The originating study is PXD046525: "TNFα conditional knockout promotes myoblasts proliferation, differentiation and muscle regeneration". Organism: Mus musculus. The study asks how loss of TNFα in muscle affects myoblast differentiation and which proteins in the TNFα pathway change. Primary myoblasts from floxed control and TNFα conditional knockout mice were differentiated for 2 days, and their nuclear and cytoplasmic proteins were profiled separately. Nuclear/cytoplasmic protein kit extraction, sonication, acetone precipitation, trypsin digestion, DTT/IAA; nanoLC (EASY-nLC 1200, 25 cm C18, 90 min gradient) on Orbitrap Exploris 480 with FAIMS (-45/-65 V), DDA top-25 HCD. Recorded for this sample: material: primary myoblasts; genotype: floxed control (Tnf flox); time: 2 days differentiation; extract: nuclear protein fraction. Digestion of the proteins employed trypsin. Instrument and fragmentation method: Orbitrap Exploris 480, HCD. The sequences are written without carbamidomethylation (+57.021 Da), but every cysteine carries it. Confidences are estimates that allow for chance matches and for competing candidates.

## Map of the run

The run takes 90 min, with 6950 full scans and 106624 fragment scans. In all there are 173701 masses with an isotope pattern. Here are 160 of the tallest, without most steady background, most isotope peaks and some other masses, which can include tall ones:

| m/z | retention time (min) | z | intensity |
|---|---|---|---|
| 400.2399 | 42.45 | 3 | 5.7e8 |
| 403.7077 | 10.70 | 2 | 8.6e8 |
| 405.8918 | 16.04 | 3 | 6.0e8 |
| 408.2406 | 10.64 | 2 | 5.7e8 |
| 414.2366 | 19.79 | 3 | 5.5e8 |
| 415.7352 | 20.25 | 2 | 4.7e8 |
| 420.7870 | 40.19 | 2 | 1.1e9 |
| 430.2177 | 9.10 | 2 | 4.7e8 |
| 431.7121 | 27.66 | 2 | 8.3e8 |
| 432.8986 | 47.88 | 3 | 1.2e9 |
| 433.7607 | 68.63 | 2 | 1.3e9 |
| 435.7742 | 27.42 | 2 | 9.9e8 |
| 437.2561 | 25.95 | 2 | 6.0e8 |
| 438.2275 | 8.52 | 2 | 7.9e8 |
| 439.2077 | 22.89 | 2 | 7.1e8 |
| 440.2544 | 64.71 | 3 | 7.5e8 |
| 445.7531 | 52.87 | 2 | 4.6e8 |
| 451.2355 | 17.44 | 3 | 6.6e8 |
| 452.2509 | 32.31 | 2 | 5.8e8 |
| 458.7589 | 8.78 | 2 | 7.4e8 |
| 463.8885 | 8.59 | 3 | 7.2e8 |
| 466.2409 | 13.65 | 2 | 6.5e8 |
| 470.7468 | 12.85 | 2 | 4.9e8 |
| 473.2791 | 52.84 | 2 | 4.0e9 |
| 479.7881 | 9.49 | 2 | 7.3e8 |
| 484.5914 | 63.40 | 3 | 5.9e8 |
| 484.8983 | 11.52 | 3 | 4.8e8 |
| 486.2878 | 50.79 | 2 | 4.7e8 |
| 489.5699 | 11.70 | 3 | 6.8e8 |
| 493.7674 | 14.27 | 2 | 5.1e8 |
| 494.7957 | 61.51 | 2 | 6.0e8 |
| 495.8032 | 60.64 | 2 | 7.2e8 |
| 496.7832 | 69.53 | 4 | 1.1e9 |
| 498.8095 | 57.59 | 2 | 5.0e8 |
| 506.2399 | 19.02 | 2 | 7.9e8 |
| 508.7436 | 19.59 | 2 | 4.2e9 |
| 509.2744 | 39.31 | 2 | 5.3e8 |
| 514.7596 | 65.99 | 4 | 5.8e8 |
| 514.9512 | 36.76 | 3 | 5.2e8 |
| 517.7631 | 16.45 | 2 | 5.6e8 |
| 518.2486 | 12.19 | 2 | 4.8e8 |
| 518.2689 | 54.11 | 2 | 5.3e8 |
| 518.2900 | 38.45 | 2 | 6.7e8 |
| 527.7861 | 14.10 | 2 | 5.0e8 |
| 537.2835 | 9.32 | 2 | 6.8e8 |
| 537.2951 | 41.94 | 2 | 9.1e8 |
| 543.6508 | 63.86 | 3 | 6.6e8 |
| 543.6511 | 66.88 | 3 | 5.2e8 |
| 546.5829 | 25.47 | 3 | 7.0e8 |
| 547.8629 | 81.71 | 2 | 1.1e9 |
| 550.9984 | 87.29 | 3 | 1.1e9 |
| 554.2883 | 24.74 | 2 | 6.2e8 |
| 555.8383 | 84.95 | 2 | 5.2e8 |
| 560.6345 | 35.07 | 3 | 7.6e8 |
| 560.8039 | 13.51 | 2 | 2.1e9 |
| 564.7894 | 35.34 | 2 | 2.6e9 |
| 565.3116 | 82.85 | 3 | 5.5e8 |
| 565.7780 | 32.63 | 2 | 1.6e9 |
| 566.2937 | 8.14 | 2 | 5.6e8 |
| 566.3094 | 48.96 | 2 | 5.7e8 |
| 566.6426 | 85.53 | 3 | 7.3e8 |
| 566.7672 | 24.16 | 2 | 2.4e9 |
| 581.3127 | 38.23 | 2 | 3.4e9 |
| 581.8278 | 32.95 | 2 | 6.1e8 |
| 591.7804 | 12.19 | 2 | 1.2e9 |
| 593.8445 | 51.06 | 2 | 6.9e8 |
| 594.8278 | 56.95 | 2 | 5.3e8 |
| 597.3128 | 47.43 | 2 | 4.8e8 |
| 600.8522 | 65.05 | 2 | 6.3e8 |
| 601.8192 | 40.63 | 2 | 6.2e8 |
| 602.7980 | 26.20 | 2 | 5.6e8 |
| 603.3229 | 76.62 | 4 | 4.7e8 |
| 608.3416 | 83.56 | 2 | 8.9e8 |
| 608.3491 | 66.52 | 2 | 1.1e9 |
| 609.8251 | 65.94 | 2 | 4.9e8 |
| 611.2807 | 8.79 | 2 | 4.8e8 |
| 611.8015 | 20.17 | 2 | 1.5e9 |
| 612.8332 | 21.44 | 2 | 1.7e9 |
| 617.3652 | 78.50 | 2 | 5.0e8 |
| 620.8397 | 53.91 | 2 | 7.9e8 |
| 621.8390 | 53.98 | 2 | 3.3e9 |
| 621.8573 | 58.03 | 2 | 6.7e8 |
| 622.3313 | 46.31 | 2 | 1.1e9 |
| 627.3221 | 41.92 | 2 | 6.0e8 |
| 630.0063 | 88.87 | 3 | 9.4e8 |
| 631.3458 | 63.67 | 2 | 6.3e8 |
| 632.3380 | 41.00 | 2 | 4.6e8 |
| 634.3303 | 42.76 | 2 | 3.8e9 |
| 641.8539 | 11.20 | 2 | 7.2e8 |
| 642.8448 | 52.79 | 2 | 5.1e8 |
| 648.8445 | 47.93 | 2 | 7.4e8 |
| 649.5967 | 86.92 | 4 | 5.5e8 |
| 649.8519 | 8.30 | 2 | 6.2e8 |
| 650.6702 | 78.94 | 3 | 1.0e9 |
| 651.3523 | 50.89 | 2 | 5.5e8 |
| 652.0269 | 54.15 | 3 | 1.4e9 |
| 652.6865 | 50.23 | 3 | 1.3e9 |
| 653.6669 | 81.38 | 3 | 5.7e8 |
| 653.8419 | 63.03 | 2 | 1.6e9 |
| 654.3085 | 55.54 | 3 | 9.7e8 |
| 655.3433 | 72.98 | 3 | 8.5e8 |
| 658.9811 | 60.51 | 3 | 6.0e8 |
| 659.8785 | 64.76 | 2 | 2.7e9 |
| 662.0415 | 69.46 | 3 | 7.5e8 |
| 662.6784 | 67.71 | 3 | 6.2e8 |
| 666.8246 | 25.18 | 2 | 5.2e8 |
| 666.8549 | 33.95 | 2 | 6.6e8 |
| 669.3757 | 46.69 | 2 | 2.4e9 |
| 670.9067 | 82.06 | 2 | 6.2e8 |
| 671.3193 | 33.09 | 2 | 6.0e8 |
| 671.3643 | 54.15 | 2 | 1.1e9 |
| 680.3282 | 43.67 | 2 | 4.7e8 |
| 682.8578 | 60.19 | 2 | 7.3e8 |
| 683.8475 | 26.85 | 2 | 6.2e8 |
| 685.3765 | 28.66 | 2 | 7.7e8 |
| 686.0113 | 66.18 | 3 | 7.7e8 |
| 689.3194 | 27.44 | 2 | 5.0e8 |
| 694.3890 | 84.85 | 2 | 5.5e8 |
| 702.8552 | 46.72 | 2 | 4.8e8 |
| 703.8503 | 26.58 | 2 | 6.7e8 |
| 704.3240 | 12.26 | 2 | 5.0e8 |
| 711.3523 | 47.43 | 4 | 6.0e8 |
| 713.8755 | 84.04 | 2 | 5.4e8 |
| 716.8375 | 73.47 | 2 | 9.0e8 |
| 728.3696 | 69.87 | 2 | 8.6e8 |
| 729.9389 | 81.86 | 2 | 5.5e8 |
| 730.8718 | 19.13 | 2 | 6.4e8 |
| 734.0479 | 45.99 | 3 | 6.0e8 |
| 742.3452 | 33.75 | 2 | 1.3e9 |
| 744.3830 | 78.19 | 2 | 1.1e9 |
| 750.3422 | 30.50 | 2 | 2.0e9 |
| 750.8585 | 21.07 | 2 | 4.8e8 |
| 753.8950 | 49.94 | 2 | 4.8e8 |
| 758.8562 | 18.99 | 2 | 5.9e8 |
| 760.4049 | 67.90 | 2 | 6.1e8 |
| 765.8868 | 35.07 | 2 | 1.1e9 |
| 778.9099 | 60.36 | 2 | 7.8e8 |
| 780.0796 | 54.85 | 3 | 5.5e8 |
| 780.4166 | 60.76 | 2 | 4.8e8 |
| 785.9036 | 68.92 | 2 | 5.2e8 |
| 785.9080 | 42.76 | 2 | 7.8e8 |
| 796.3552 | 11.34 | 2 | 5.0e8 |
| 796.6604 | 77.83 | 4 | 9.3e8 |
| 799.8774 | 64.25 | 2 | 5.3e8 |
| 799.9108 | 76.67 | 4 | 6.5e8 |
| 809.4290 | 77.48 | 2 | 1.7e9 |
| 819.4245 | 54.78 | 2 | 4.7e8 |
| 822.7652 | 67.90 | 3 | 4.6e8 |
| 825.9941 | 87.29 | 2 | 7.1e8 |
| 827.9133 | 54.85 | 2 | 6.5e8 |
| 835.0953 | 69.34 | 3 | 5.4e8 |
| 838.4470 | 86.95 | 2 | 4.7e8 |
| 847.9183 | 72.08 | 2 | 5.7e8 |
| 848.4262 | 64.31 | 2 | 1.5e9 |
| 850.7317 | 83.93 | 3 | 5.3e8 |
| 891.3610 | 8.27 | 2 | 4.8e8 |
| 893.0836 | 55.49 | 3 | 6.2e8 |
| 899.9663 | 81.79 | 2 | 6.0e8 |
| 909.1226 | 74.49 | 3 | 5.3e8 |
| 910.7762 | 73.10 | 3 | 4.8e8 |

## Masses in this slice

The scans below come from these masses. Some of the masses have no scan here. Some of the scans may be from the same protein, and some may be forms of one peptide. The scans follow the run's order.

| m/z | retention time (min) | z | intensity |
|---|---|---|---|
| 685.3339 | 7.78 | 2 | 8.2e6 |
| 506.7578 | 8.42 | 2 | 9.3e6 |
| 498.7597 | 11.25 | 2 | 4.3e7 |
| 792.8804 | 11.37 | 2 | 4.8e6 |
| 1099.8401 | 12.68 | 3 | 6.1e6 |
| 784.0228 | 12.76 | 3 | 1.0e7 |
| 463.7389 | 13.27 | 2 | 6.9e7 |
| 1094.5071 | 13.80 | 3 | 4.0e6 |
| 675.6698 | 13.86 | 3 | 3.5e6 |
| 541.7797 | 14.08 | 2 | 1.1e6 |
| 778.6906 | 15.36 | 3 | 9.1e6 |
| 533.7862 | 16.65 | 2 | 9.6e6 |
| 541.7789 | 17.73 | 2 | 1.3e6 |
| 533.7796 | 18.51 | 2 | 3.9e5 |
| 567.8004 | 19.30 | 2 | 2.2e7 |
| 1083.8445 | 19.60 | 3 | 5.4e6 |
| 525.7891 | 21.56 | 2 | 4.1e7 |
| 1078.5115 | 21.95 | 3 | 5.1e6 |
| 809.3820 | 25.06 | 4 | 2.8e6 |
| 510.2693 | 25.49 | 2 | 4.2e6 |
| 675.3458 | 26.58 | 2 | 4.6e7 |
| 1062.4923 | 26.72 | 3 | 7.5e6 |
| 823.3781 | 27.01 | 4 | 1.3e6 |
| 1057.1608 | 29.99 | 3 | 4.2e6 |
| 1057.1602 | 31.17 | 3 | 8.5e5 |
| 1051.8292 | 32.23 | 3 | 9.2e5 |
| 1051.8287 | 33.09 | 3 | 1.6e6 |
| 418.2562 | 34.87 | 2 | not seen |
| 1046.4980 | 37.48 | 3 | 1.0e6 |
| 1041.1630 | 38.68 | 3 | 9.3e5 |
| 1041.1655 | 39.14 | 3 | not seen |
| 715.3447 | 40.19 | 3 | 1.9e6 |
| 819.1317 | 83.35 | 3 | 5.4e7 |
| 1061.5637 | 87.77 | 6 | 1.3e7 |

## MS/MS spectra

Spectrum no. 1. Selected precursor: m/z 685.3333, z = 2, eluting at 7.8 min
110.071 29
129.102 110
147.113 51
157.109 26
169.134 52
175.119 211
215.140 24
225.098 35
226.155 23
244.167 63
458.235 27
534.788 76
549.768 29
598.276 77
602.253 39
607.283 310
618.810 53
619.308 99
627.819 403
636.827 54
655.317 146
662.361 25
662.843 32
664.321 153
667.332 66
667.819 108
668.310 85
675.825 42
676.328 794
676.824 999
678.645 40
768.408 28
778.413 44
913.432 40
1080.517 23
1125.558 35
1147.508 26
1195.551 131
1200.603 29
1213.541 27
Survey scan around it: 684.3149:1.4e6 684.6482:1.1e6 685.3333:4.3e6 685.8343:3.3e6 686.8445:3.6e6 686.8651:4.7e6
Fragment assignments: 157.109 -> y1-H2O, 175.119 -> y1, 458.235 -> y4, 534.788 -> y10^2+, 598.276 -> b12^2+, 602.253 -> b6, 618.810 -> y12-H2O^2+, 619.308 -> y12-NH3^2+, 627.819 -> y12^2+, 676.328 -> parent-H2O^2+, 676.824 -> parent-NH3^2+, 768.408 -> y7, 1195.551 -> b12
Shortlist:
#1 DGESGRPGRPGER: fairly high

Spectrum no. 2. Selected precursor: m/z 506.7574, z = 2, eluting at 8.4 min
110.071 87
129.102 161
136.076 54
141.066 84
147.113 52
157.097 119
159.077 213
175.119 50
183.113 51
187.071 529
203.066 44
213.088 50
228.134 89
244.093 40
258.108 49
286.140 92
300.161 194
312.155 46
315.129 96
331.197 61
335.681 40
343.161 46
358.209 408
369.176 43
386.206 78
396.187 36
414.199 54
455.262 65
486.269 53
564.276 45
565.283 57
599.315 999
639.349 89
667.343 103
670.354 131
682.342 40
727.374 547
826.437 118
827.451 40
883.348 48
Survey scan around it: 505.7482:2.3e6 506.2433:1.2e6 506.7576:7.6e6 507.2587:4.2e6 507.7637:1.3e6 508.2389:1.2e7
Fragment assignments: 129.102 -> y1-H2O, 147.113 -> y1, 157.097 -> internal VG, 159.077 -> a2, 187.071 -> b2, 228.134 -> internal VGA, 286.140 -> b3, 300.161 -> y7^2+, 335.681 -> y8^2+, 343.161 -> b4, 358.209 -> y4, 386.206 -> a5, 396.187 -> b5-H2O, 414.199 -> b5, 486.269 -> y6, 599.315 -> y7, 670.354 -> y8, 727.374 -> y9, 826.437 -> y10
Shortlist:
#1 GEVGAP(ox)GAPGGK: fairly high

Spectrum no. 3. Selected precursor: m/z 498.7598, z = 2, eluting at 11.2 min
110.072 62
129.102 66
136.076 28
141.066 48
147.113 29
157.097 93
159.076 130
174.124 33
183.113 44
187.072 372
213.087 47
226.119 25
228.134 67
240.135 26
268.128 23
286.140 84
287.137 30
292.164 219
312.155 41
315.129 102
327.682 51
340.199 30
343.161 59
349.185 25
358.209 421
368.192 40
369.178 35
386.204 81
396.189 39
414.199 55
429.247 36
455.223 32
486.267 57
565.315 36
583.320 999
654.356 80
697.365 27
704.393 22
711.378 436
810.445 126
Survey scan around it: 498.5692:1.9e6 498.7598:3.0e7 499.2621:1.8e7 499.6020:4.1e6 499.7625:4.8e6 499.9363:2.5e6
Against scan 2, this peptide measures about 16.00 Da lighter. Recurring here: scan 2's b2, b3, b4, b5, y1, y4 and y6. Shifted by that mass, divided by the ion's charge: scan 2's y7 to 583.320, y7^2+ to 292.164, y8 to 654.356, y8^2+ to 327.682, y9 to 711.378.
Fragment assignments: 129.102 -> y1-H2O, 147.113 -> y1, 157.097 -> internal VG, 159.076 -> a2, 187.072 -> b2, 226.119 -> internal GAP, 228.134 -> internal VGA, 268.128 -> b3-H2O, 286.140 -> b3, 292.164 -> y7^2+, 327.682 -> y8^2+, 340.199 -> y4-H2O, 343.161 -> b4, 358.209 -> y4, 386.204 -> a5, 396.189 -> b5-H2O, 414.199 -> b5, 429.247 -> y5, 486.267 -> y6, 583.320 -> y7, 654.356 -> y8, 711.378 -> y9, 810.445 -> y10
Shortlist:
#1 GEVGAPGAPGGK: high

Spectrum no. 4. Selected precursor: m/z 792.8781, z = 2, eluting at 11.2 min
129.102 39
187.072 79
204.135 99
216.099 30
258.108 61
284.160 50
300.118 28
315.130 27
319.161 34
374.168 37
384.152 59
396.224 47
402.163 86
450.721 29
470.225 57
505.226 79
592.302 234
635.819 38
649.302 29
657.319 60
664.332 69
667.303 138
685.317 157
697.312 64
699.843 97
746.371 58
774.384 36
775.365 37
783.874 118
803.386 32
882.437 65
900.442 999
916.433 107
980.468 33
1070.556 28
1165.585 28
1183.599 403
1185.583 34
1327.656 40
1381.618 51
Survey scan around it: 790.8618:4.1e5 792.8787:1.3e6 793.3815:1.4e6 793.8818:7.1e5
Fragment assignments: 129.102 -> y1-H2O, 187.072 -> b2, 204.135 -> y2, 216.099 -> internal AGS, 258.108 -> b3, 284.160 -> internal P(ox)GI, 315.130 -> b4, 319.161 -> y3, 374.168 -> a5, 384.152 -> b5-H2O, 396.224 -> internal PGP(ox)K, 402.163 -> b5, 450.721 -> y9^2+, 505.226 -> y5, 592.302 -> y12^2+, 635.819 -> y13^2+, 657.319 -> a8, 664.332 -> y14^2+, 667.303 -> b8-H2O, 685.317 -> b8, 699.843 -> y15^2+, 746.371 -> y7, 783.874 -> parent-H2O^2+, 803.386 -> y8, 882.437 -> y9-H2O, 900.442 -> y9, 1070.556 -> y11, 1165.585 -> y12-H2O, 1183.599 -> y12, 1327.656 -> y14, 1381.618 -> b15
Shortlist:
#1 GEAGSP(ox)GIPGP(ox)KGEDGK: medium

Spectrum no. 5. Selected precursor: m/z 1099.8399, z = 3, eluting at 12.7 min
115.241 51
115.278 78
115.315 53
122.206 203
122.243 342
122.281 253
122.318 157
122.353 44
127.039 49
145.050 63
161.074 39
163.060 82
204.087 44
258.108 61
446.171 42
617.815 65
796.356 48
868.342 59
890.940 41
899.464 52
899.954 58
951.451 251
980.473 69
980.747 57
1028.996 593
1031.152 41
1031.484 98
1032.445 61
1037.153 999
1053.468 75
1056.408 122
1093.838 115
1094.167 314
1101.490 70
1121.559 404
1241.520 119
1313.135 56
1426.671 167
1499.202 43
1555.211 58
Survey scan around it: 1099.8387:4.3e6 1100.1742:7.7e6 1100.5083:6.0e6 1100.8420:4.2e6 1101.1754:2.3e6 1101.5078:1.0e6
Fragment assignments: 161.074 -> a2, 258.108 -> internal P(ox)GS, 446.171 -> b5, 617.815 -> y13^2+, 980.473 -> y21^2+, 1028.996 -> y22^2+, 1032.445 -> b23^2+, 1037.153 -> y34^3+, 1056.408 -> b12, 1093.838 -> parent-H2O^3+, 1094.167 -> parent-NH3^3+, 1121.559 -> y24^2+, 1241.520 -> b14, 1313.135 -> y28^2+, 1426.671 -> y31^2+, 1555.211 -> y34^2+
Shortlist:
#1 GMP(ox)GSP(ox)GGPGNDGKPGPP(ox)GSQGESGRP(ox)GPPGPSGPR: very low
#2 GMP(ox)GSP(ox)GGPGNDGKPGPP(ox)GSQGESGRPGPP(ox)GPSGPR: very low

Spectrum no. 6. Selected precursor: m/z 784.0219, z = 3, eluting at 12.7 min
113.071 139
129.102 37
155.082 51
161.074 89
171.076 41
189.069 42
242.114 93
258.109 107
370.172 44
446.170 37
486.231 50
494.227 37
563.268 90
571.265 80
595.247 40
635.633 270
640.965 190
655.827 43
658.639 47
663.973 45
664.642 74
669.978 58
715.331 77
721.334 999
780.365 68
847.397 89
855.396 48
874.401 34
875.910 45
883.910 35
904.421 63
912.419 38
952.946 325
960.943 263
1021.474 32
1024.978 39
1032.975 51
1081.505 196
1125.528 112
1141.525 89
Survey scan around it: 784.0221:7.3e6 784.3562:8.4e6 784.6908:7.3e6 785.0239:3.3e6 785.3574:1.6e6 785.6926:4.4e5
Fragment assignments: 161.074 -> a2, 189.069 -> b2, 242.114 -> internal GSP, 258.109 -> internal P(ox)GS, 370.172 -> internal PGSQ, 446.170 -> b5, 486.231 -> y10^2+, 563.268 -> y12^2+, 655.827 -> y14^2+, 721.334 -> y24^3+, 847.397 -> y18^2+, 874.401 -> y9, 875.910 -> y19^2+, 904.421 -> y20^2+, 952.946 -> y21^2+, 1024.978 -> y23^2+, 1081.505 -> y24^2+, 1125.528 -> y12
Shortlist:
#1 GMP(ox)GSPGGPGNDGKPGPPGSQGESGR: medium
#2 GMPGSP(ox)GGPGNDGKPGPPGSQGESGR: very low

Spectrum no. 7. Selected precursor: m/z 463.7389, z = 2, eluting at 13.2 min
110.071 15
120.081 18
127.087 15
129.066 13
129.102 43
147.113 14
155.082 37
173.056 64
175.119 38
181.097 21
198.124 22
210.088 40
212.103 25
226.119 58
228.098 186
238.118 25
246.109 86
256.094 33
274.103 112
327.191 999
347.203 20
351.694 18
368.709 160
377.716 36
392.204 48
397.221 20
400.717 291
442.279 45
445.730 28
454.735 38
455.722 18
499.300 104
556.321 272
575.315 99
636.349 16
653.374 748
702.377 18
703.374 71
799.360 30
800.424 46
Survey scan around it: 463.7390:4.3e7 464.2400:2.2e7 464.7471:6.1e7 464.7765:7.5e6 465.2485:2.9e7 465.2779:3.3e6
Fragment assignments: 127.087 -> internal PG-CO, 155.082 -> internal PG, 173.056 -> b2, 175.119 -> y1, 212.103 -> internal PGG, 246.109 -> a3, 256.094 -> b3-H2O, 274.103 -> b3, 327.191 -> y7^2+, 368.709 -> y8-H2O^2+, 377.716 -> y8^2+, 397.221 -> y9-H2O^2+, 442.279 -> y4, 454.735 -> parent-H2O^2+, 499.300 -> y5, 556.321 -> y6, 636.349 -> y7-NH3, 653.374 -> y7
Shortlist:
#1 DGTPGGPGIR: high

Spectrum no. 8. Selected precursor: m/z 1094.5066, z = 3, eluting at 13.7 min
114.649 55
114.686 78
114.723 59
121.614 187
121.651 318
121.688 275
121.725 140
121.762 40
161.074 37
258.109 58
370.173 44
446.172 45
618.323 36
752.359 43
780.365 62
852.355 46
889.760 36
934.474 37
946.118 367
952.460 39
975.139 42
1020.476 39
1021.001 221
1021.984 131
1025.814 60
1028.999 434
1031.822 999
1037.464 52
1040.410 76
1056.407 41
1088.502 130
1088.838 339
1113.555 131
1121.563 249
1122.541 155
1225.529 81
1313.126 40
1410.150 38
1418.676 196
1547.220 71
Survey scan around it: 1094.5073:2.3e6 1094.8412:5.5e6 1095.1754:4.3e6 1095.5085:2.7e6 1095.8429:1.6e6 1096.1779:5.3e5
Fragment assignments: 161.074 -> a2, 258.109 -> internal P(ox)GS, 370.173 -> internal PGSQ, 446.172 -> b5, 934.474 -> y10, 1020.476 -> y22-NH3^2+, 1028.999 -> y22^2+, 1031.822 -> y34^3+, 1040.410 -> b12, 1088.502 -> parent-H2O^3+, 1088.838 -> parent-NH3^3+, 1121.563 -> y24^2+, 1225.529 -> b14, 1313.126 -> y28^2+, 1410.150 -> y31-NH3^2+, 1418.676 -> y31^2+, 1547.220 -> y34^2+
Shortlist:
#1 GMP(ox)GSPGGPGNDGKP(ox)GPPGSQGESGRP(ox)GPPGPSGPR: very low
#2 GMP(ox)GSPGGPGNDGKPGPP(ox)GSQGESGRP(ox)GPPGPSGPR: very low

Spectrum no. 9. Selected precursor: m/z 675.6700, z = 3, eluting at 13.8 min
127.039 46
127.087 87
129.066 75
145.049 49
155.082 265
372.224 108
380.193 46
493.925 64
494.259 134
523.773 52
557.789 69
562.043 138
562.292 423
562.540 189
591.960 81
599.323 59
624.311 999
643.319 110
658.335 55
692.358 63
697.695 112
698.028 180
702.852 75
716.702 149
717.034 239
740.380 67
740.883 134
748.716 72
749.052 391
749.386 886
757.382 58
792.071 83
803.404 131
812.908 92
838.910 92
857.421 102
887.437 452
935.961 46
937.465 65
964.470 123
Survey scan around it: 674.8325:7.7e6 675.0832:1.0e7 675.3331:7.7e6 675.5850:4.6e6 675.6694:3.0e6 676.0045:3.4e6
Fragment assignments: 127.087 -> a2, 155.082 -> b2, 557.789 -> y12-NH3^2+, 591.960 -> y19^3+, 624.311 -> y20^3+, 643.319 -> y21^3+, 702.852 -> y15^2+, 838.910 -> y18^2+, 887.437 -> y19^2+, 935.961 -> y20^2+, 964.470 -> y21^2+
Shortlist:
#1 PGPPGSQGESGRPGPPGPSGPR: low

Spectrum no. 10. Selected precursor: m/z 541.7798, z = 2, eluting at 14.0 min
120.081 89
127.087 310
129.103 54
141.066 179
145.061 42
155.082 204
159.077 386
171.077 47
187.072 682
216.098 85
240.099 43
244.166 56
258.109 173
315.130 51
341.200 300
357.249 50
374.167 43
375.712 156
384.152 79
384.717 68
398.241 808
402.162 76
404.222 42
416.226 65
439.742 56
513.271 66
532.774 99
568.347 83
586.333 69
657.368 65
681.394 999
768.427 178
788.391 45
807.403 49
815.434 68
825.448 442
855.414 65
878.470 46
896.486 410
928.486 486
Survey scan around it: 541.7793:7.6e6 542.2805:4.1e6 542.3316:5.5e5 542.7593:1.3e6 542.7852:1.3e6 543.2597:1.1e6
Fragment assignments: 127.087 -> internal PG-CO, 129.103 -> y1-H2O, 145.061 -> internal GS, 155.082 -> internal PG, 159.077 -> a2, 171.077 -> internal P(ox)G, 187.072 -> b2, 216.098 -> internal AGS, 240.099 -> b3-H2O, 244.166 -> y2, 258.109 -> b3, 315.130 -> b4, 341.200 -> y7^2+, 374.167 -> a5, 375.712 -> y8-H2O^2+, 384.152 -> b5-H2O, 384.717 -> y8^2+, 398.241 -> y4, 402.162 -> b5, 404.222 -> y9-H2O^2+, 439.742 -> y10-H2O^2+, 513.271 -> y11^2+, 532.774 -> parent-H2O^2+, 568.347 -> y6, 681.394 -> y7, 768.427 -> y8, 825.448 -> y9, 878.470 -> y10-H2O, 896.486 -> y10
Shortlist:
#1 GEAGSP(ox)GIPGPK: fairly high

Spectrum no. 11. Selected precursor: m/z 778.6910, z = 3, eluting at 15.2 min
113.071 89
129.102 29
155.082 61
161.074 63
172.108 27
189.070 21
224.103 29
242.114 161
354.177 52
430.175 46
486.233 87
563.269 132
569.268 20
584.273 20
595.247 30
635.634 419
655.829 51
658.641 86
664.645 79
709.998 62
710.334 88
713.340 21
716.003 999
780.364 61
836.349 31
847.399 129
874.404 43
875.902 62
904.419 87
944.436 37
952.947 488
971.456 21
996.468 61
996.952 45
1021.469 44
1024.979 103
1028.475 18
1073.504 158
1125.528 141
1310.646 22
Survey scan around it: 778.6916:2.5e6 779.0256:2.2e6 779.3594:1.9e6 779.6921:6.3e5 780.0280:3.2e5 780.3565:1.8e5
Fragment assignments: 155.082 -> internal PG, 161.074 -> a2, 189.070 -> b2, 224.103 -> internal PGS-H2O, 242.114 -> internal PGS, 430.175 -> b5, 486.233 -> y10^2+, 563.269 -> y12^2+, 569.268 -> internal PGNDGK, 655.829 -> y14^2+, 713.340 -> y15^2+, 716.003 -> y24^3+, 847.399 -> y18^2+, 874.404 -> y9, 875.902 -> y19^2+, 904.419 -> y20^2+, 944.436 -> y21-NH3^2+, 952.947 -> y21^2+, 971.456 -> y10, 996.468 -> y22^2+, 1024.979 -> y23^2+, 1028.475 -> y11, 1073.504 -> y24^2+, 1125.528 -> y12, 1310.646 -> y14
Shortlist:
#1 GMPGSPGGPGNDGKPGPPGSQGESGR: high

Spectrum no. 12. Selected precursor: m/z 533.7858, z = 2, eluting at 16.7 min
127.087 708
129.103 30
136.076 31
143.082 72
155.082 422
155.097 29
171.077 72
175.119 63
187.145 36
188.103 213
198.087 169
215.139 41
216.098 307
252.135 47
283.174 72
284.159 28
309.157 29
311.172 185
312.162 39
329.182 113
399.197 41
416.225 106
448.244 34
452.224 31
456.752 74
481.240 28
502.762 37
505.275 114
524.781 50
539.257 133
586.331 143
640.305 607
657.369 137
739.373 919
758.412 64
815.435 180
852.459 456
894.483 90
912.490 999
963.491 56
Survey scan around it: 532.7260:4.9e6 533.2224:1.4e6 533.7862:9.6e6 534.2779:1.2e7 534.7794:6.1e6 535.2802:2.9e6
Fragment assignments: 127.087 -> a2, 143.082 -> internal P(ox)G-CO, 155.082 -> b2, 171.077 -> internal P(ox)G, 175.119 -> y1, 252.135 -> b3, 284.159 -> internal GIP(ox), 309.157 -> b4, 329.182 -> y7^2+, 399.197 -> y4-NH3, 416.225 -> y4, 456.752 -> y10^2+, 481.240 -> b6, 505.275 -> y11^2+, 524.781 -> parent-H2O^2+, 586.331 -> y6, 657.369 -> y7, 758.412 -> y8, 815.435 -> y9, 894.483 -> y10-H2O, 912.490 -> y10
Shortlist:
#1 GPPGTAGIP(ox)GAR: medium

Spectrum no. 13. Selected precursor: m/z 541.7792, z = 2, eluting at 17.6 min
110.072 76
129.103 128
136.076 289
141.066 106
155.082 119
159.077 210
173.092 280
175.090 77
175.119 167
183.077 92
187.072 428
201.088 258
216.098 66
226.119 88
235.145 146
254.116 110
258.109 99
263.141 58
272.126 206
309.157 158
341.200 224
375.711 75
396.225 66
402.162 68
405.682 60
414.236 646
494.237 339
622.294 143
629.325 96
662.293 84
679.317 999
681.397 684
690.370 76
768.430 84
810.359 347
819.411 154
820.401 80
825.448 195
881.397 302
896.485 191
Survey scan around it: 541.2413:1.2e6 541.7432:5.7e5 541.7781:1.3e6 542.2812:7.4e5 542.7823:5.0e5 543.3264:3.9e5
Fragment assignments: 129.103 -> y1-H2O, 159.077 -> a2, 187.072 -> b2, 216.098 -> internal AGS, 258.109 -> b3, 341.200 -> y7^2+, 375.711 -> y8-H2O^2+, 396.225 -> y4-H2O, 402.162 -> b5, 414.236 -> y4, 681.397 -> y7, 768.430 -> y8, 825.448 -> y9, 896.485 -> y10
Shortlist:
#1 GEAGSPGIP(ox)GPK: very low

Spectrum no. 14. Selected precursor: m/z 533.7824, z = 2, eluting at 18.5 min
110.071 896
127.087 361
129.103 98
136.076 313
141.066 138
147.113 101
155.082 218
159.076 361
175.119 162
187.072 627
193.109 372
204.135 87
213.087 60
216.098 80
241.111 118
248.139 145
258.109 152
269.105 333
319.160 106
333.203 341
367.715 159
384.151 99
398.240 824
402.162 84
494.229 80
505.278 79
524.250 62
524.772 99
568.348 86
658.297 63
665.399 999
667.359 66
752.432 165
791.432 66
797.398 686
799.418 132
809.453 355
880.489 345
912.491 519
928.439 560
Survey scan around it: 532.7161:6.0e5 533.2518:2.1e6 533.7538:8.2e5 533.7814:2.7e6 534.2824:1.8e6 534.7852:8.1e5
Compared with scan 10, the neutral mass is about 15.99 Da lighter. Shared peaks include that scan's b2, b3, b5, y4 and y6. Shifted by that mass, divided by the ion's charge: scan 10's y7 to 665.399, y7^2+ to 333.203, y8 to 752.432, y9 to 809.453, y10 to 880.489.
Fragment assignments: 127.087 -> internal PG-CO, 129.103 -> y1-H2O, 147.113 -> y1, 155.082 -> internal PG, 159.076 -> a2, 187.072 -> b2, 216.098 -> internal AGS, 258.109 -> b3, 333.203 -> y7^2+, 367.715 -> y8-H2O^2+, 384.151 -> b5-H2O, 398.240 -> y4, 402.162 -> b5, 524.772 -> parent-H2O^2+, 568.348 -> y6, 665.399 -> y7, 752.432 -> y8, 809.453 -> y9, 880.489 -> y10
Shortlist:
#1 GEAGSPGIPGPK: high

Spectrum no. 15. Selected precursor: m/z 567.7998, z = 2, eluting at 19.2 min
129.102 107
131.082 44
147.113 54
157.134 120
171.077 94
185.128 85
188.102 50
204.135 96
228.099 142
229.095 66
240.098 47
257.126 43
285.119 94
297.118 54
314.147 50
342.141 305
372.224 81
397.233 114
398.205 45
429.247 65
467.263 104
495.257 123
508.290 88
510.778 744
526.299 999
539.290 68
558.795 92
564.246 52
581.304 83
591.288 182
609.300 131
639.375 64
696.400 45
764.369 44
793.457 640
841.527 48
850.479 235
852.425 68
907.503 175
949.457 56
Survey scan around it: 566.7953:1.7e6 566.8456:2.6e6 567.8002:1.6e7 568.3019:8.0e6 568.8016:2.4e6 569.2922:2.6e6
Fragment assignments: 129.102 -> y1-H2O, 147.113 -> y1, 171.077 -> internal GP(ox), 204.135 -> y2, 228.099 -> b3, 257.126 -> a4, 285.119 -> b4, 314.147 -> a5, 342.141 -> b5, 372.224 -> y4, 397.233 -> y9^2+, 429.247 -> y5, 495.257 -> internal P(ox)GGPGL, 510.778 -> y12^2+, 526.299 -> y6, 539.290 -> y13^2+, 558.795 -> parent-H2O^2+, 581.304 -> a8, 591.288 -> b8-H2O, 609.300 -> b8, 696.400 -> y8, 793.457 -> y9, 850.479 -> y10, 907.503 -> y11
Shortlist:
#1 GGP(ox)GGPGLPGPAGK: fairly high

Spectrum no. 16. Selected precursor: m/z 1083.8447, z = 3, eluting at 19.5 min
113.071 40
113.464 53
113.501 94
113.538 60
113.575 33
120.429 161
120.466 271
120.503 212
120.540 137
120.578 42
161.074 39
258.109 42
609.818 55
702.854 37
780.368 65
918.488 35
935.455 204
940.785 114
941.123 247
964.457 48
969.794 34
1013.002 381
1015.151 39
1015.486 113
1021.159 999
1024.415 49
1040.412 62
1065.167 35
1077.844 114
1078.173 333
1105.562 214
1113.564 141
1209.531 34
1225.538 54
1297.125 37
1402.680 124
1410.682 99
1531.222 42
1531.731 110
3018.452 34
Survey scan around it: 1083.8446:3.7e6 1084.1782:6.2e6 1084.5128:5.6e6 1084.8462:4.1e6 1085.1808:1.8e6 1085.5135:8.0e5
Fragment assignments: 609.818 -> y13^2+, 702.854 -> y15^2+, 918.488 -> y10, 964.457 -> y21^2+, 1013.002 -> y22^2+, 1040.412 -> b12, 1077.844 -> parent-H2O^3+, 1078.173 -> parent-NH3^3+, 1105.562 -> y24^2+, 1225.538 -> b14, 1297.125 -> y28^2+, 1402.680 -> y31^2+
Shortlist:
#1 GM(ox)PGSPGGPGNDGKPGPPGSQGESGRPGPPGPSGPR: low

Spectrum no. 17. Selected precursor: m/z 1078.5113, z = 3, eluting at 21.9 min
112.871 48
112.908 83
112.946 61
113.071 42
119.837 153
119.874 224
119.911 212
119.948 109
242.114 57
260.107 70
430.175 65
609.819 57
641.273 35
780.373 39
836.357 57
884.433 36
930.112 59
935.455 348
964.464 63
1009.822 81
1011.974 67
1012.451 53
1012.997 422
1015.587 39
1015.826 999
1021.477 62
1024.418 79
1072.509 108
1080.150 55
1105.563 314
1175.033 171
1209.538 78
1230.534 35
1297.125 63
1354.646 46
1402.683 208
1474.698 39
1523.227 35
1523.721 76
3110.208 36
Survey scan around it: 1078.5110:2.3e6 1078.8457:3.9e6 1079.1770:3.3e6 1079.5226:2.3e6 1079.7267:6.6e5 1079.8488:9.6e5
Relative to scan 11, the neutral mass is about 899.46 Da heavier. Recurring here: scan 11's b5. Shifted by that mass, divided by the ion's charge: that scan's y12^2+ to 1012.997 (y22^2+ here), y14^2+ to 1105.563 (y24^2+ here), y18^2+ to 1297.125 (y28^2+ here), y21^2+ to 1402.683 (y31^2+ here), y23^2+ to 1474.698 (y33^2+ here).
Fragment assignments: 242.114 -> internal PGS, 430.175 -> b5, 609.819 -> y13^2+, 641.273 -> b8, 964.464 -> y21^2+, 1012.997 -> y22^2+, 1015.826 -> y34^3+, 1024.418 -> b12, 1072.509 -> parent-H2O^3+, 1105.563 -> y24^2+, 1209.538 -> b14, 1297.125 -> y28^2+, 1402.683 -> y31^2+, 1474.698 -> y33^2+, 1523.227 -> y34^2+, 1523.721 -> y34^2+ iso1
Shortlist:
#1 GMPGSPGGPGNDGKPGPPGSQGESGRPGPPGPSGPR: low

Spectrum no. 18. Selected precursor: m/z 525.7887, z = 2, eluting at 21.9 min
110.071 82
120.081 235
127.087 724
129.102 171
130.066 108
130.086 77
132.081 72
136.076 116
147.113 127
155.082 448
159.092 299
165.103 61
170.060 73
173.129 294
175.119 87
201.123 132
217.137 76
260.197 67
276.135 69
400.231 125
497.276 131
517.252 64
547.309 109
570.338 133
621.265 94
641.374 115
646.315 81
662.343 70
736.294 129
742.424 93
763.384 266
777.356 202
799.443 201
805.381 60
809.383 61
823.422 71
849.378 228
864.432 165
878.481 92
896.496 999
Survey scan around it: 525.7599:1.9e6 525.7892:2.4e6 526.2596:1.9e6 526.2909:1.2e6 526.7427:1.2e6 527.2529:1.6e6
Fragment assignments: 127.087 -> a2, 155.082 -> b2, 175.119 -> y1, 400.231 -> y4, 497.276 -> y11^2+, 570.338 -> y6, 641.374 -> y7, 742.424 -> y8, 799.443 -> y9, 878.481 -> y10-H2O, 896.496 -> y10
Shortlist:
#1 GPPGTAGIPGAR: high

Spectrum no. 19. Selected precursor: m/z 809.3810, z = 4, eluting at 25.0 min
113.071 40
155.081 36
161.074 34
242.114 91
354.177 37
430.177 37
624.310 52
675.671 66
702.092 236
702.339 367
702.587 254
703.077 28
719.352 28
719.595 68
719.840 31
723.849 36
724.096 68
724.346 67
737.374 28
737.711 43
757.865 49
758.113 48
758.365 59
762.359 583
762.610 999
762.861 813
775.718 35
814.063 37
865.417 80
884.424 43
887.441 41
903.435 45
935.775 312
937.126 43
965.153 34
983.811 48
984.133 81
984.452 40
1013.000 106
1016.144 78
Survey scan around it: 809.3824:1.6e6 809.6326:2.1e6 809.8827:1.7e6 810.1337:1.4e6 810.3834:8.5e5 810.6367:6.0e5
Fragment assignments: 161.074 -> a2, 242.114 -> internal PGS, 430.177 -> b5, 624.310 -> y20^3+, 675.671 -> y22^3+, 737.374 -> y24^3+, 737.711 -> y24^3+ iso1, 758.365 -> y16-NH3^2+, 775.718 -> y25^3+, 814.063 -> y26^3+, 865.417 -> y28^3+, 884.424 -> y29^3+, 887.441 -> y19^2+, 903.435 -> y30^3+, 935.775 -> y31^3+, 983.811 -> y33^3+, 1013.000 -> y22^2+, 1016.144 -> y34^3+
Shortlist:
#1 GMPGSPGGPGN(deam)DGKPGPPGSQGESGRPGPPGPSGPR: low
#2 GMPGSPGGPGNDGKPGPPGSQGESGRPGPPGPSGPR isolated at M+1: very low

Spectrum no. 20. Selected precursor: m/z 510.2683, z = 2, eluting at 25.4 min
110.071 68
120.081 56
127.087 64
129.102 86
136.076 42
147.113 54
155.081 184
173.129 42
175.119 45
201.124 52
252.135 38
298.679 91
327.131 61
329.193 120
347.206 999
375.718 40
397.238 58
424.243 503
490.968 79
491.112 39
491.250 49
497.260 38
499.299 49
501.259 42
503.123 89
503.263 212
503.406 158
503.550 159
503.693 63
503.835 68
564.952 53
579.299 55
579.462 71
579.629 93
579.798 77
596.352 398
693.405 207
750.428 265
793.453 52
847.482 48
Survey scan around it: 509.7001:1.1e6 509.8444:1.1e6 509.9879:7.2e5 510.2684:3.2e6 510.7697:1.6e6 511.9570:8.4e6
Fragment assignments: 127.087 -> internal PG-CO, 155.081 -> internal PG, 175.119 -> y1, 252.135 -> internal PGP, 298.679 -> y6^2+, 327.131 -> b4, 329.193 -> y3, 347.206 -> y7^2+, 375.718 -> y8^2+, 424.243 -> y9^2+, 499.299 -> y5, 501.259 -> parent-H2O^2+, 596.352 -> y6, 693.405 -> y7, 750.428 -> y8, 847.482 -> y9
Shortlist:
#1 GDPGPPGIPGR: high

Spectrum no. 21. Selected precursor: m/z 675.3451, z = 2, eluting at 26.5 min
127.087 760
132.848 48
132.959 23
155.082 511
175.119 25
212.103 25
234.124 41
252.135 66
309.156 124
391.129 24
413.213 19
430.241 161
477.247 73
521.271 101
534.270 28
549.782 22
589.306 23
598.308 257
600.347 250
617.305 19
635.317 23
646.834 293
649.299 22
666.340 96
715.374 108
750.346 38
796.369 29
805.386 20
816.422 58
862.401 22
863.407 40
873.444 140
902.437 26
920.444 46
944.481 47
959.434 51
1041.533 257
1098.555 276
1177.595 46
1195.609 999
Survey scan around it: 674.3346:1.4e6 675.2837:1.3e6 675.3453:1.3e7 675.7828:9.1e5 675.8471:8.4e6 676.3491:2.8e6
Fragment assignments: 127.087 -> a2, 155.082 -> b2, 175.119 -> y1, 234.124 -> b3-H2O, 252.135 -> b3, 309.156 -> b4, 413.213 -> y4-NH3, 430.241 -> y4, 477.247 -> b6, 521.271 -> y11^2+, 534.270 -> b7, 549.782 -> y12^2+, 589.306 -> y13-H2O^2+, 598.308 -> y13^2+, 600.347 -> y6, 617.305 -> b8-H2O, 635.317 -> b8, 646.834 -> y14^2+, 666.340 -> parent-H2O^2+, 715.374 -> y7, 750.346 -> b9, 816.422 -> y8, 873.444 -> y9, 902.437 -> b11-H2O, 920.444 -> b11, 944.481 -> y10, 1041.533 -> y11, 1098.555 -> y12, 1177.595 -> y13-H2O, 1195.609 -> y13
Shortlist:
#1 GPPGPAGTN(deam)GIPGTR: high

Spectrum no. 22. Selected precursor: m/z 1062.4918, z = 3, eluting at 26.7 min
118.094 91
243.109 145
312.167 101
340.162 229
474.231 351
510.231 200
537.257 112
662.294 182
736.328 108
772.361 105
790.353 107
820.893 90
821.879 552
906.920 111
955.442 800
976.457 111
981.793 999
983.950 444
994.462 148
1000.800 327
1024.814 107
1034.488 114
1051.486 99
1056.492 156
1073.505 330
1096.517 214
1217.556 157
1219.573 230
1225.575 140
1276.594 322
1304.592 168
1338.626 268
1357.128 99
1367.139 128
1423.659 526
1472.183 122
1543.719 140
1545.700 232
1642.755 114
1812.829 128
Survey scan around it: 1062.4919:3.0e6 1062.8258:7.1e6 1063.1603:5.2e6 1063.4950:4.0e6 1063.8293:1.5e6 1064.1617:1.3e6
Fragment assignments: 243.109 -> b4, 312.167 -> a5, 340.162 -> b5, 474.231 -> y4, 510.231 -> b7, 537.257 -> y10^2+, 662.294 -> y6, 772.361 -> b19^2+, 790.353 -> y7, 820.893 -> b20^2+, 821.879 -> y17^2+, 906.920 -> y19^2+, 955.442 -> y20^2+, 976.457 -> b12-H2O, 983.950 -> y21^2+, 994.462 -> b12, 1000.800 -> y33^3+, 1051.486 -> b13, 1056.492 -> parent-H2O^3+, 1073.505 -> y10, 1096.517 -> y24^2+, 1217.556 -> y12, 1219.573 -> b15, 1276.594 -> b16, 1304.592 -> y13, 1338.626 -> y29^2+, 1367.139 -> y30^2+, 1423.659 -> y31^2+, 1472.183 -> y32^2+, 1543.719 -> b19, 1545.700 -> y16, 1642.755 -> y17, 1812.829 -> y19
Shortlist:
#1 GGAGPP(ox)GP(ox)EGGKGPAGPP(ox)GPP(ox)GASGSP(ox)GLQGMP(ox)GER: very low
#2 GGAGPP(ox)GPEGGKGP(ox)AGPP(ox)GPP(ox)GASGSP(ox)GLQGMP(ox)GER: very low

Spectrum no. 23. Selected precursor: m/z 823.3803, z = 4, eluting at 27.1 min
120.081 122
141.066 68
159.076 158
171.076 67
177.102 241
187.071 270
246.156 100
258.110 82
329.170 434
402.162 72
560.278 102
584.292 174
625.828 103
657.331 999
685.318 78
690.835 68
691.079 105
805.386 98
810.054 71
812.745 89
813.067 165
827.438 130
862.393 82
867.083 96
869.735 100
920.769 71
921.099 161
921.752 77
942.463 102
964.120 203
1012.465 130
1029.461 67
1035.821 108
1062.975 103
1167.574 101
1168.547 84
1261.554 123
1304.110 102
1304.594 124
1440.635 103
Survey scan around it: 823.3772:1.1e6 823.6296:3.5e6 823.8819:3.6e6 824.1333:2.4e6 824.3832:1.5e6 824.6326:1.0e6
Fragment assignments: 159.076 -> a2, 171.076 -> internal P(ox)G, 187.071 -> b2, 258.110 -> b3, 329.170 -> y7^2+, 402.162 -> b5, 560.278 -> y6, 657.331 -> y7, 685.318 -> b8, 805.386 -> y18^2+, 827.438 -> y9, 1062.975 -> b23^2+
Shortlist:
#1 GEAGSP(ox)GIP(ox)GPKGEDGKDGSP(ox)GEPGANGLPGAAGER: very low

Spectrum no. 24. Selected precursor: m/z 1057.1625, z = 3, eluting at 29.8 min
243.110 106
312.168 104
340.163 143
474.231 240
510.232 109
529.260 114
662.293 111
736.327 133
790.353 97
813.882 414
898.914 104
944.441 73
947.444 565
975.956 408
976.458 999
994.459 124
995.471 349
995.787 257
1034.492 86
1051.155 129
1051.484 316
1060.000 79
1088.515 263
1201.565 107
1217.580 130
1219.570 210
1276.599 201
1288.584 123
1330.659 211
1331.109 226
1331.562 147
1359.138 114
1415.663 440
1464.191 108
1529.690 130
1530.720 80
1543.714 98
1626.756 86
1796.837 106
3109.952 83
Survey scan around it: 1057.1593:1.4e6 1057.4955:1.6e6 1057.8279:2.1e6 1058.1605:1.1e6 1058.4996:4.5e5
Fragment assignments: 243.110 -> b4, 312.168 -> a5, 340.163 -> b5, 474.231 -> y4, 510.232 -> b7, 529.260 -> y10^2+, 662.293 -> y6, 790.353 -> y7, 813.882 -> y17^2+, 898.914 -> y19^2+, 947.444 -> y20^2+, 975.956 -> y21^2+, 976.458 -> b12-H2O, 994.459 -> b12, 995.471 -> y33^3+, 1051.155 -> parent-H2O^3+, 1051.484 -> b13, 1060.000 -> y23^2+, 1088.515 -> y24^2+, 1201.565 -> y12, 1219.570 -> b15, 1276.599 -> b16, 1288.584 -> y13, 1359.138 -> y30^2+, 1415.663 -> y31^2+, 1464.191 -> y32^2+, 1529.690 -> y16, 1543.714 -> b19, 1626.756 -> y17, 1796.837 -> y19
Shortlist:
#1 GGAGPP(ox)GP(ox)EGGKGPAGPP(ox)GPP(ox)GASGSPGLQGMP(ox)GER: low

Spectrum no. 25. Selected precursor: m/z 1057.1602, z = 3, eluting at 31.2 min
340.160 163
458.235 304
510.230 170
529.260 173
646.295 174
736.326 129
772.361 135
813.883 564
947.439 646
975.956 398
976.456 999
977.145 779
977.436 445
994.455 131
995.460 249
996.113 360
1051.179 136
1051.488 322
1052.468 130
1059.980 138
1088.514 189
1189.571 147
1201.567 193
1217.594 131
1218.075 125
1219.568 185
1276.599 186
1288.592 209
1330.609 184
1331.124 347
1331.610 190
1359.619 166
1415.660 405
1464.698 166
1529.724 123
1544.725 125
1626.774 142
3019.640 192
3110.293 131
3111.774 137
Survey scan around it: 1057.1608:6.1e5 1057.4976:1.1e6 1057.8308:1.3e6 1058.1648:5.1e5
Fragment assignments: 340.160 -> b5, 458.235 -> y4, 510.230 -> b7, 529.260 -> y10^2+, 646.295 -> y6, 772.361 -> b19^2+, 813.883 -> y17^2+, 947.439 -> y20^2+, 975.956 -> y21^2+, 976.456 -> b12-H2O, 977.436 -> b12-NH3, 994.455 -> b12, 995.460 -> y33^3+, 1051.488 -> b13, 1059.980 -> y23^2+, 1088.514 -> y24^2+, 1189.571 -> b29-H2O^2+, 1201.567 -> y12, 1219.568 -> b15, 1276.599 -> b16, 1288.592 -> y13, 1330.609 -> y29^2+, 1359.619 -> y14, 1415.660 -> y31^2+, 1529.724 -> y16, 1626.774 -> y17
Shortlist:
#1 GGAGPP(ox)GP(ox)EGGKGPAGPP(ox)GPP(ox)GASGSP(ox)GLQGMPGER: very low

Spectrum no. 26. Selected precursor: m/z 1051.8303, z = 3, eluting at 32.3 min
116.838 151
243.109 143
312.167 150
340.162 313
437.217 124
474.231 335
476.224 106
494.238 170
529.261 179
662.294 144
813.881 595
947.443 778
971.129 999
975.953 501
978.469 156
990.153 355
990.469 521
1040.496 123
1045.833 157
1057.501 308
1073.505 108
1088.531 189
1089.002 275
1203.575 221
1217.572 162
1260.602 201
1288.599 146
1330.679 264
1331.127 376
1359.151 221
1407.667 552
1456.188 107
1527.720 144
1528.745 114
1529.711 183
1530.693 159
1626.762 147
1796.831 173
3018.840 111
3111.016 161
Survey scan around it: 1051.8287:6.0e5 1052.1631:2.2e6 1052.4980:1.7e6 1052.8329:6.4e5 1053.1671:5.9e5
Fragment assignments: 243.109 -> b4, 312.167 -> a5, 340.162 -> b5, 437.217 -> b6, 474.231 -> y4, 476.224 -> b7-H2O, 494.238 -> b7, 529.261 -> y10^2+, 662.294 -> y6, 813.881 -> y17^2+, 947.443 -> y20^2+, 975.953 -> y21^2+, 1040.496 -> y10-NH3, 1045.833 -> parent-H2O^3+, 1057.501 -> y10, 1089.002 -> b27-NH3^2+, 1203.575 -> b15, 1217.572 -> y27^2+, 1260.602 -> b16, 1288.599 -> y13, 1359.151 -> y30^2+, 1407.667 -> y31^2+, 1456.188 -> y32^2+, 1527.720 -> b19, 1529.711 -> y16, 1626.762 -> y17, 1796.831 -> y19
Shortlist:
#1 GGAGPPGPEGGKGP(ox)AGPP(ox)GPP(ox)GASGSPGLQGMP(ox)GER: very low
#2 GGAGPPGP(ox)EGGKGPAGPP(ox)GPP(ox)GASGSPGLQGMP(ox)GER: very low

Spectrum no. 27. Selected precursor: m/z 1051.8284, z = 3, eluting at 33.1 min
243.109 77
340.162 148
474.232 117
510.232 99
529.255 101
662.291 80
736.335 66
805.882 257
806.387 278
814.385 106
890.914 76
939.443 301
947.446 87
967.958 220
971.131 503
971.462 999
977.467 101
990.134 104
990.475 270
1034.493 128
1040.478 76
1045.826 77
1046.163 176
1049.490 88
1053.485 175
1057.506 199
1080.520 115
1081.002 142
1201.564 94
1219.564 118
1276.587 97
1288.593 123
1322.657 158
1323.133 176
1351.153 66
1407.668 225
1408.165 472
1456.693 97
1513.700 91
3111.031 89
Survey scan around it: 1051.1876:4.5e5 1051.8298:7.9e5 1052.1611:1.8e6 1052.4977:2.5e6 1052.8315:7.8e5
Fragment assignments: 243.109 -> b4, 340.162 -> b5, 474.232 -> y4, 510.232 -> b7, 529.255 -> y10^2+, 662.291 -> y6, 805.882 -> y17^2+, 806.387 -> y17^2+ iso1, 890.914 -> y19^2+, 939.443 -> y20^2+, 967.958 -> y21^2+, 990.134 -> y33^3+, 990.475 -> y33^3+ iso1, 1040.478 -> y10-NH3, 1045.826 -> parent-H2O^3+, 1046.163 -> parent-NH3^3+, 1057.506 -> y10, 1080.520 -> y24^2+, 1201.564 -> y12, 1219.564 -> b15, 1276.587 -> b16, 1288.593 -> y13, 1351.153 -> y30^2+, 1407.668 -> y31^2+, 1408.165 -> y31^2+ iso1, 1513.700 -> y16
Shortlist:
#1 GGAGPP(ox)GP(ox)EGGKGPAGPP(ox)GPPGASGSPGLQGMP(ox)GER: very low
#2 GGAGPP(ox)GPEGGKGP(ox)AGPP(ox)GPPGASGSPGLQGMP(ox)GER: very low

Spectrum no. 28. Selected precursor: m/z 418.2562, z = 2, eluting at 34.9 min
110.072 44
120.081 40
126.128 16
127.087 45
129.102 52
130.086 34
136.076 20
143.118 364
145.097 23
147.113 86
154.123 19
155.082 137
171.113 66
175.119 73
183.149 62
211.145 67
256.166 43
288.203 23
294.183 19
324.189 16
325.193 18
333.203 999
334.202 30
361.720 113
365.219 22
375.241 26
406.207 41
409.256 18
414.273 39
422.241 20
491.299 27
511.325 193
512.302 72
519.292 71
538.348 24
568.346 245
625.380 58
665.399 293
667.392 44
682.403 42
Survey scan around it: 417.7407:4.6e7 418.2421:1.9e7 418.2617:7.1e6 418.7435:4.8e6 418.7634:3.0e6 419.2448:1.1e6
Fragment assignments: 127.087 -> internal PG-CO, 129.102 -> y1-H2O, 130.086 -> y1-NH3, 143.118 -> a2, 147.113 -> y1, 155.082 -> internal PG, 171.113 -> b2, 183.149 -> internal LP-CO, 211.145 -> internal LP, 256.166 -> y5^2+, 333.203 -> y7^2+, 365.219 -> internal LPGP, 406.207 -> internal PGPPG, 414.273 -> y4, 422.241 -> b5, 491.299 -> a6, 511.325 -> y5, 519.292 -> b6, 568.346 -> y6, 665.399 -> y7
Shortlist:
#1 GLPGPPGIK: fairly high
#2 GLPGPIGPK: very low

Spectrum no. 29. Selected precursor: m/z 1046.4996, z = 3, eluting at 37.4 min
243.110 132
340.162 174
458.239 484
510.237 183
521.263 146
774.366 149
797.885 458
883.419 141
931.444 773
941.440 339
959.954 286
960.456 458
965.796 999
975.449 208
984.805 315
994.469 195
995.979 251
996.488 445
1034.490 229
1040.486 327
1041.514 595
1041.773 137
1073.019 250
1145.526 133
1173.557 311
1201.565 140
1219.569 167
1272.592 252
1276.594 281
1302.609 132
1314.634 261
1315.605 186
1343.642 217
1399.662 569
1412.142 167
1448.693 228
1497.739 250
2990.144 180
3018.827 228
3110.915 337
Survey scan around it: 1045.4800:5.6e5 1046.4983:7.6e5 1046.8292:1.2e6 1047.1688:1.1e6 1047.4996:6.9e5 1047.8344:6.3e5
Fragment assignments: 243.110 -> b4, 340.162 -> b5, 458.239 -> y4, 510.237 -> b7, 521.263 -> y10^2+, 774.366 -> y7, 797.885 -> y17^2+, 931.444 -> y20^2+, 959.954 -> y21^2+, 960.456 -> b12-H2O, 984.805 -> y33^3+, 1040.486 -> parent-H2O^3+, 1041.514 -> y10, 1173.557 -> b29-H2O^2+, 1201.565 -> y27^2+, 1219.569 -> b15, 1272.592 -> y13, 1276.594 -> b16, 1314.634 -> y29^2+, 1343.642 -> y14, 1399.662 -> y31^2+, 1497.739 -> y16
Shortlist:
#1 GGAGPP(ox)GPEGGKGP(ox)AGPP(ox)GPPGASGSPGLQGMPGER: very low
#2 GGAGPP(ox)GP(ox)EGGKGPAGPP(ox)GPPGASGSPGLQGMPGER: very low

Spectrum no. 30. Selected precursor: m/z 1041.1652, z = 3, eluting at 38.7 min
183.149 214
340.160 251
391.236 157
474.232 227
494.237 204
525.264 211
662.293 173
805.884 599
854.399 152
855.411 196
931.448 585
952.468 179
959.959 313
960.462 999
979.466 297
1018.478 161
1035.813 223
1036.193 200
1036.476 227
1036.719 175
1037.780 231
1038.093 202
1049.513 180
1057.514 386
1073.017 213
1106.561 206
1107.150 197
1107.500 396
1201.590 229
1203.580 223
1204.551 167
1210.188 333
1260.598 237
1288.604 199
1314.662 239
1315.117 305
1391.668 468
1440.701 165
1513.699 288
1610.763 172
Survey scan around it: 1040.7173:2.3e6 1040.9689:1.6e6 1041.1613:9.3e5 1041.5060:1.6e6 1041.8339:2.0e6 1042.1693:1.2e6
Fragment assignments: 340.160 -> b5, 474.232 -> y4, 494.237 -> b7, 662.293 -> y6, 805.884 -> y17^2+, 931.448 -> y20^2+, 959.959 -> y21^2+, 960.462 -> y9, 979.466 -> y33^3+, 1057.514 -> y10, 1201.590 -> y27^2+, 1203.580 -> b15, 1260.598 -> b16, 1288.604 -> y13, 1391.668 -> y31^2+, 1513.699 -> y16, 1610.763 -> y17
Shortlist:
#1 GGAGPPGPEGGKGP(ox)AGPPGPPGASGSPGLQGMP(ox)GER: very low
#2 GGAGPP(ox)GPEGGKGPAGPPGPPGASGSPGLQGMP(ox)GER: very low

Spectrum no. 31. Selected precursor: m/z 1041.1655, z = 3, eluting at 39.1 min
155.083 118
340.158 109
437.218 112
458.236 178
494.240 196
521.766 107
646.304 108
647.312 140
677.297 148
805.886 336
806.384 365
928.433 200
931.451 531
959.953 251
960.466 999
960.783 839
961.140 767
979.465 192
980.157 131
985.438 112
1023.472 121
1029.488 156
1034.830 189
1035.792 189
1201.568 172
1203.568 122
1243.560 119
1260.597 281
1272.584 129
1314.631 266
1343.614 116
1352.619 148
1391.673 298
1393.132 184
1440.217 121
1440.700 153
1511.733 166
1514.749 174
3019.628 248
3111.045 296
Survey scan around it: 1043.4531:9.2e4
Fragment assignments: 155.083 -> internal GP, 340.158 -> b5, 437.218 -> b6, 458.236 -> y4, 494.240 -> b7, 646.304 -> y6, 805.886 -> y17^2+, 806.384 -> y17^2+ iso1, 931.451 -> y20^2+, 959.953 -> y21^2+, 960.466 -> b12-H2O, 1201.568 -> y12, 1203.568 -> b15, 1243.560 -> b16-NH3, 1260.597 -> b16, 1314.631 -> y29^2+, 1391.673 -> y31^2+, 1440.217 -> y32^2+, 1511.733 -> b19
Shortlist:
#1 GGAGPPGP(ox)EGGKGPAGPPGPPGASGSP(ox)GLQGMPGER: very low
#2 GGAGPPGPEGGKGP(ox)AGPPGPPGASGSP(ox)GLQGMPGER: very low
#3 GGAGPPGPEGGKGP(ox)AGPPGPP(ox)GASGSPGLQGMPGER: very low

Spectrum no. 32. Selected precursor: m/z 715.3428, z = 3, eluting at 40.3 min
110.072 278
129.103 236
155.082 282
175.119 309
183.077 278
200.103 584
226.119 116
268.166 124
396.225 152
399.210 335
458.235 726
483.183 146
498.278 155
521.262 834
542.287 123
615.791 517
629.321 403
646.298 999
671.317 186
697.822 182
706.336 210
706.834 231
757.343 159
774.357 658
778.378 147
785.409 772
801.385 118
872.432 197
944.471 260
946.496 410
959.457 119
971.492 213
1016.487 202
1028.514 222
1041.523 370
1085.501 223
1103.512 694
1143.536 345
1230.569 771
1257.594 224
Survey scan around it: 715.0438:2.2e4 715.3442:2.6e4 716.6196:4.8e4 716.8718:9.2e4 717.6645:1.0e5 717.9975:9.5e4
Fragment assignments: 155.082 -> b2, 175.119 -> y1, 226.119 -> b3, 268.166 -> internal PGL, 396.225 -> internal PGLQ, 458.235 -> y4, 521.262 -> y10^2+, 646.298 -> y6, 774.357 -> y7, 801.385 -> b10, 872.432 -> b11, 944.471 -> y9, 959.457 -> b12, 1016.487 -> b13, 1041.523 -> y10, 1085.501 -> b14-H2O, 1103.512 -> b14, 1257.594 -> b16
Shortlist:
#1 GPAGPPGPP(ox)GASGSPGLQGMPGER: very low
#2 GPAGPP(ox)GPPGASGSPGLQGMPGER: very low

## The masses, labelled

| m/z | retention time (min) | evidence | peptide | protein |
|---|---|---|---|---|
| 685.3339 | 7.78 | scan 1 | DGESGRPGRPGER | Col3a1 |
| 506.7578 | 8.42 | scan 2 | GEVGAP(ox)GAPGGK | Col3a1 |
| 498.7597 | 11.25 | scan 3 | GEVGAPGAPGGK | Col3a1 |
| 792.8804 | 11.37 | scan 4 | GEAGSP(ox)GIPGP(ox)KGEDGK (uncertain) | Col3a1, if the peptide is right |
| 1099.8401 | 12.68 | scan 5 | GMP(ox)GSP(ox)GGPGNDGKPGPP(ox)GSQGESGRP(ox)GPPGPSGPR (only a guess) | Col3a1, if the peptide is right |
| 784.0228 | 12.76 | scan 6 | GMP(ox)GSPGGPGNDGKPGPPGSQGESGR (site uncertain) | Col3a1 |
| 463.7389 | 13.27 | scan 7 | DGTPGGPGIR | Col3a1 |
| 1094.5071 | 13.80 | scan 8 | GMP(ox)GSPGGPGNDGKP(ox)GPPGSQGESGRP(ox)GPPGPSGPR (only a guess) | Col3a1, if the peptide is right |
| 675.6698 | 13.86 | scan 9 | PGPPGSQGESGRPGPPGPSGPR (uncertain) | Col3a1, if the peptide is right |
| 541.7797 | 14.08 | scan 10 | GEAGSP(ox)GIPGPK | Col3a1 |
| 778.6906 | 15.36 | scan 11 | GMPGSPGGPGNDGKPGPPGSQGESGR | Col3a1 |
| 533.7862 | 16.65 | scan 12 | GPPGTAGIP(ox)GAR (uncertain) | Col3a1, if the peptide is right |
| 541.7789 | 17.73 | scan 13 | GEAGSPGIP(ox)GPK (only a guess) | Col3a1, if the peptide is right |
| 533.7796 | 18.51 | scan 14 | GEAGSPGIPGPK | Col3a1 |
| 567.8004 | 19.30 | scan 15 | GGP(ox)GGPGLPGPAGK | Col3a1 |
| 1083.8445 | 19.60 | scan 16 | GM(ox)PGSPGGPGNDGKPGPPGSQGESGRPGPPGPSGPR (uncertain) | Col3a1, if the peptide is right |
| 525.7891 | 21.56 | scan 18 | GPPGTAGIPGAR | Col3a1 |
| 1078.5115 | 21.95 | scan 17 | GMPGSPGGPGNDGKPGPPGSQGESGRPGPPGPSGPR (uncertain) | Col3a1, if the peptide is right |
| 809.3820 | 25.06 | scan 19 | GMPGSPGGPGN(deam)DGKPGPPGSQGESGRPGPPGPSGPR (uncertain) | Col3a1, if the peptide is right |
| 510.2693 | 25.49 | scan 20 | GDPGPPGIPGR | Col3a1 |
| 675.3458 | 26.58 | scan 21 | GPPGPAGTN(deam)GIPGTR | Col3a1 |
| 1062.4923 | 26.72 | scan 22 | GGAGPP(ox)GP(ox)EGGKGPAGPP(ox)GPP(ox)GASGSP(ox)GLQGMP(ox)GER (only a guess) | Col3a1, if the peptide is right |
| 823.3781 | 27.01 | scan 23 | GEAGSP(ox)GIP(ox)GPKGEDGKDGSP(ox)GEPGANGLPGAAGER (only a guess) | Col3a1, if the peptide is right |
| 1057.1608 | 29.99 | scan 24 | GGAGPP(ox)GP(ox)EGGKGPAGPP(ox)GPP(ox)GASGSPGLQGMP(ox)GER (only a guess) | Col3a1, if the peptide is right |
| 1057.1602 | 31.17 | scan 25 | GGAGPP(ox)GP(ox)EGGKGPAGPP(ox)GPP(ox)GASGSP(ox)GLQGMPGER (only a guess) | Col3a1, if the peptide is right |
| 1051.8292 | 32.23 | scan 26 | GGAGPPGPEGGKGP(ox)AGPP(ox)GPP(ox)GASGSPGLQGMP(ox)GER (only a guess) | Col3a1, if the peptide is right |
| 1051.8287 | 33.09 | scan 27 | GGAGPP(ox)GP(ox)EGGKGPAGPP(ox)GPPGASGSPGLQGMP(ox)GER (only a guess) | Col3a1, if the peptide is right |
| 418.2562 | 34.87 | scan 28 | GLPGPPGIK | Col3a1 |
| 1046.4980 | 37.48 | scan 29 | GGAGPP(ox)GPEGGKGP(ox)AGPP(ox)GPPGASGSPGLQGMPGER (only a guess) | Col3a1, if the peptide is right |
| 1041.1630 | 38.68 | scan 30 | GGAGPPGPEGGKGP(ox)AGPPGPPGASGSPGLQGMP(ox)GER (only a guess) | Col3a1, if the peptide is right |
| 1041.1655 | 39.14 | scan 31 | GGAGPPGP(ox)EGGKGPAGPPGPPGASGSP(ox)GLQGMPGER (only a guess) | Col3a1, if the peptide is right |
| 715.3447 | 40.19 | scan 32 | GPAGPPGPP(ox)GASGSPGLQGMPGER (only a guess) | Col3a1, if the peptide is right |
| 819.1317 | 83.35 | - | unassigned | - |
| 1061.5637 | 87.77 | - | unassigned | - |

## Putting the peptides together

- Scans 1, 2, 3, 6, 7, 10, 11, 14, 15, 18, 20, 21 and 28: 10 peptides of Collagen alpha-1(III) chain (Col3a1, P08121). These scans cover residues 110-120, 229-250, 413-427, 449-460, 526-561, 596-609, 662-673 and 683-694 of its 1464 residues. Scans 4, 5, 8, 9, 12, 13, 16, 17, 19, 22, 23, 24, 25, 26, 27, 29, 30, 31 and 32 may belong here too.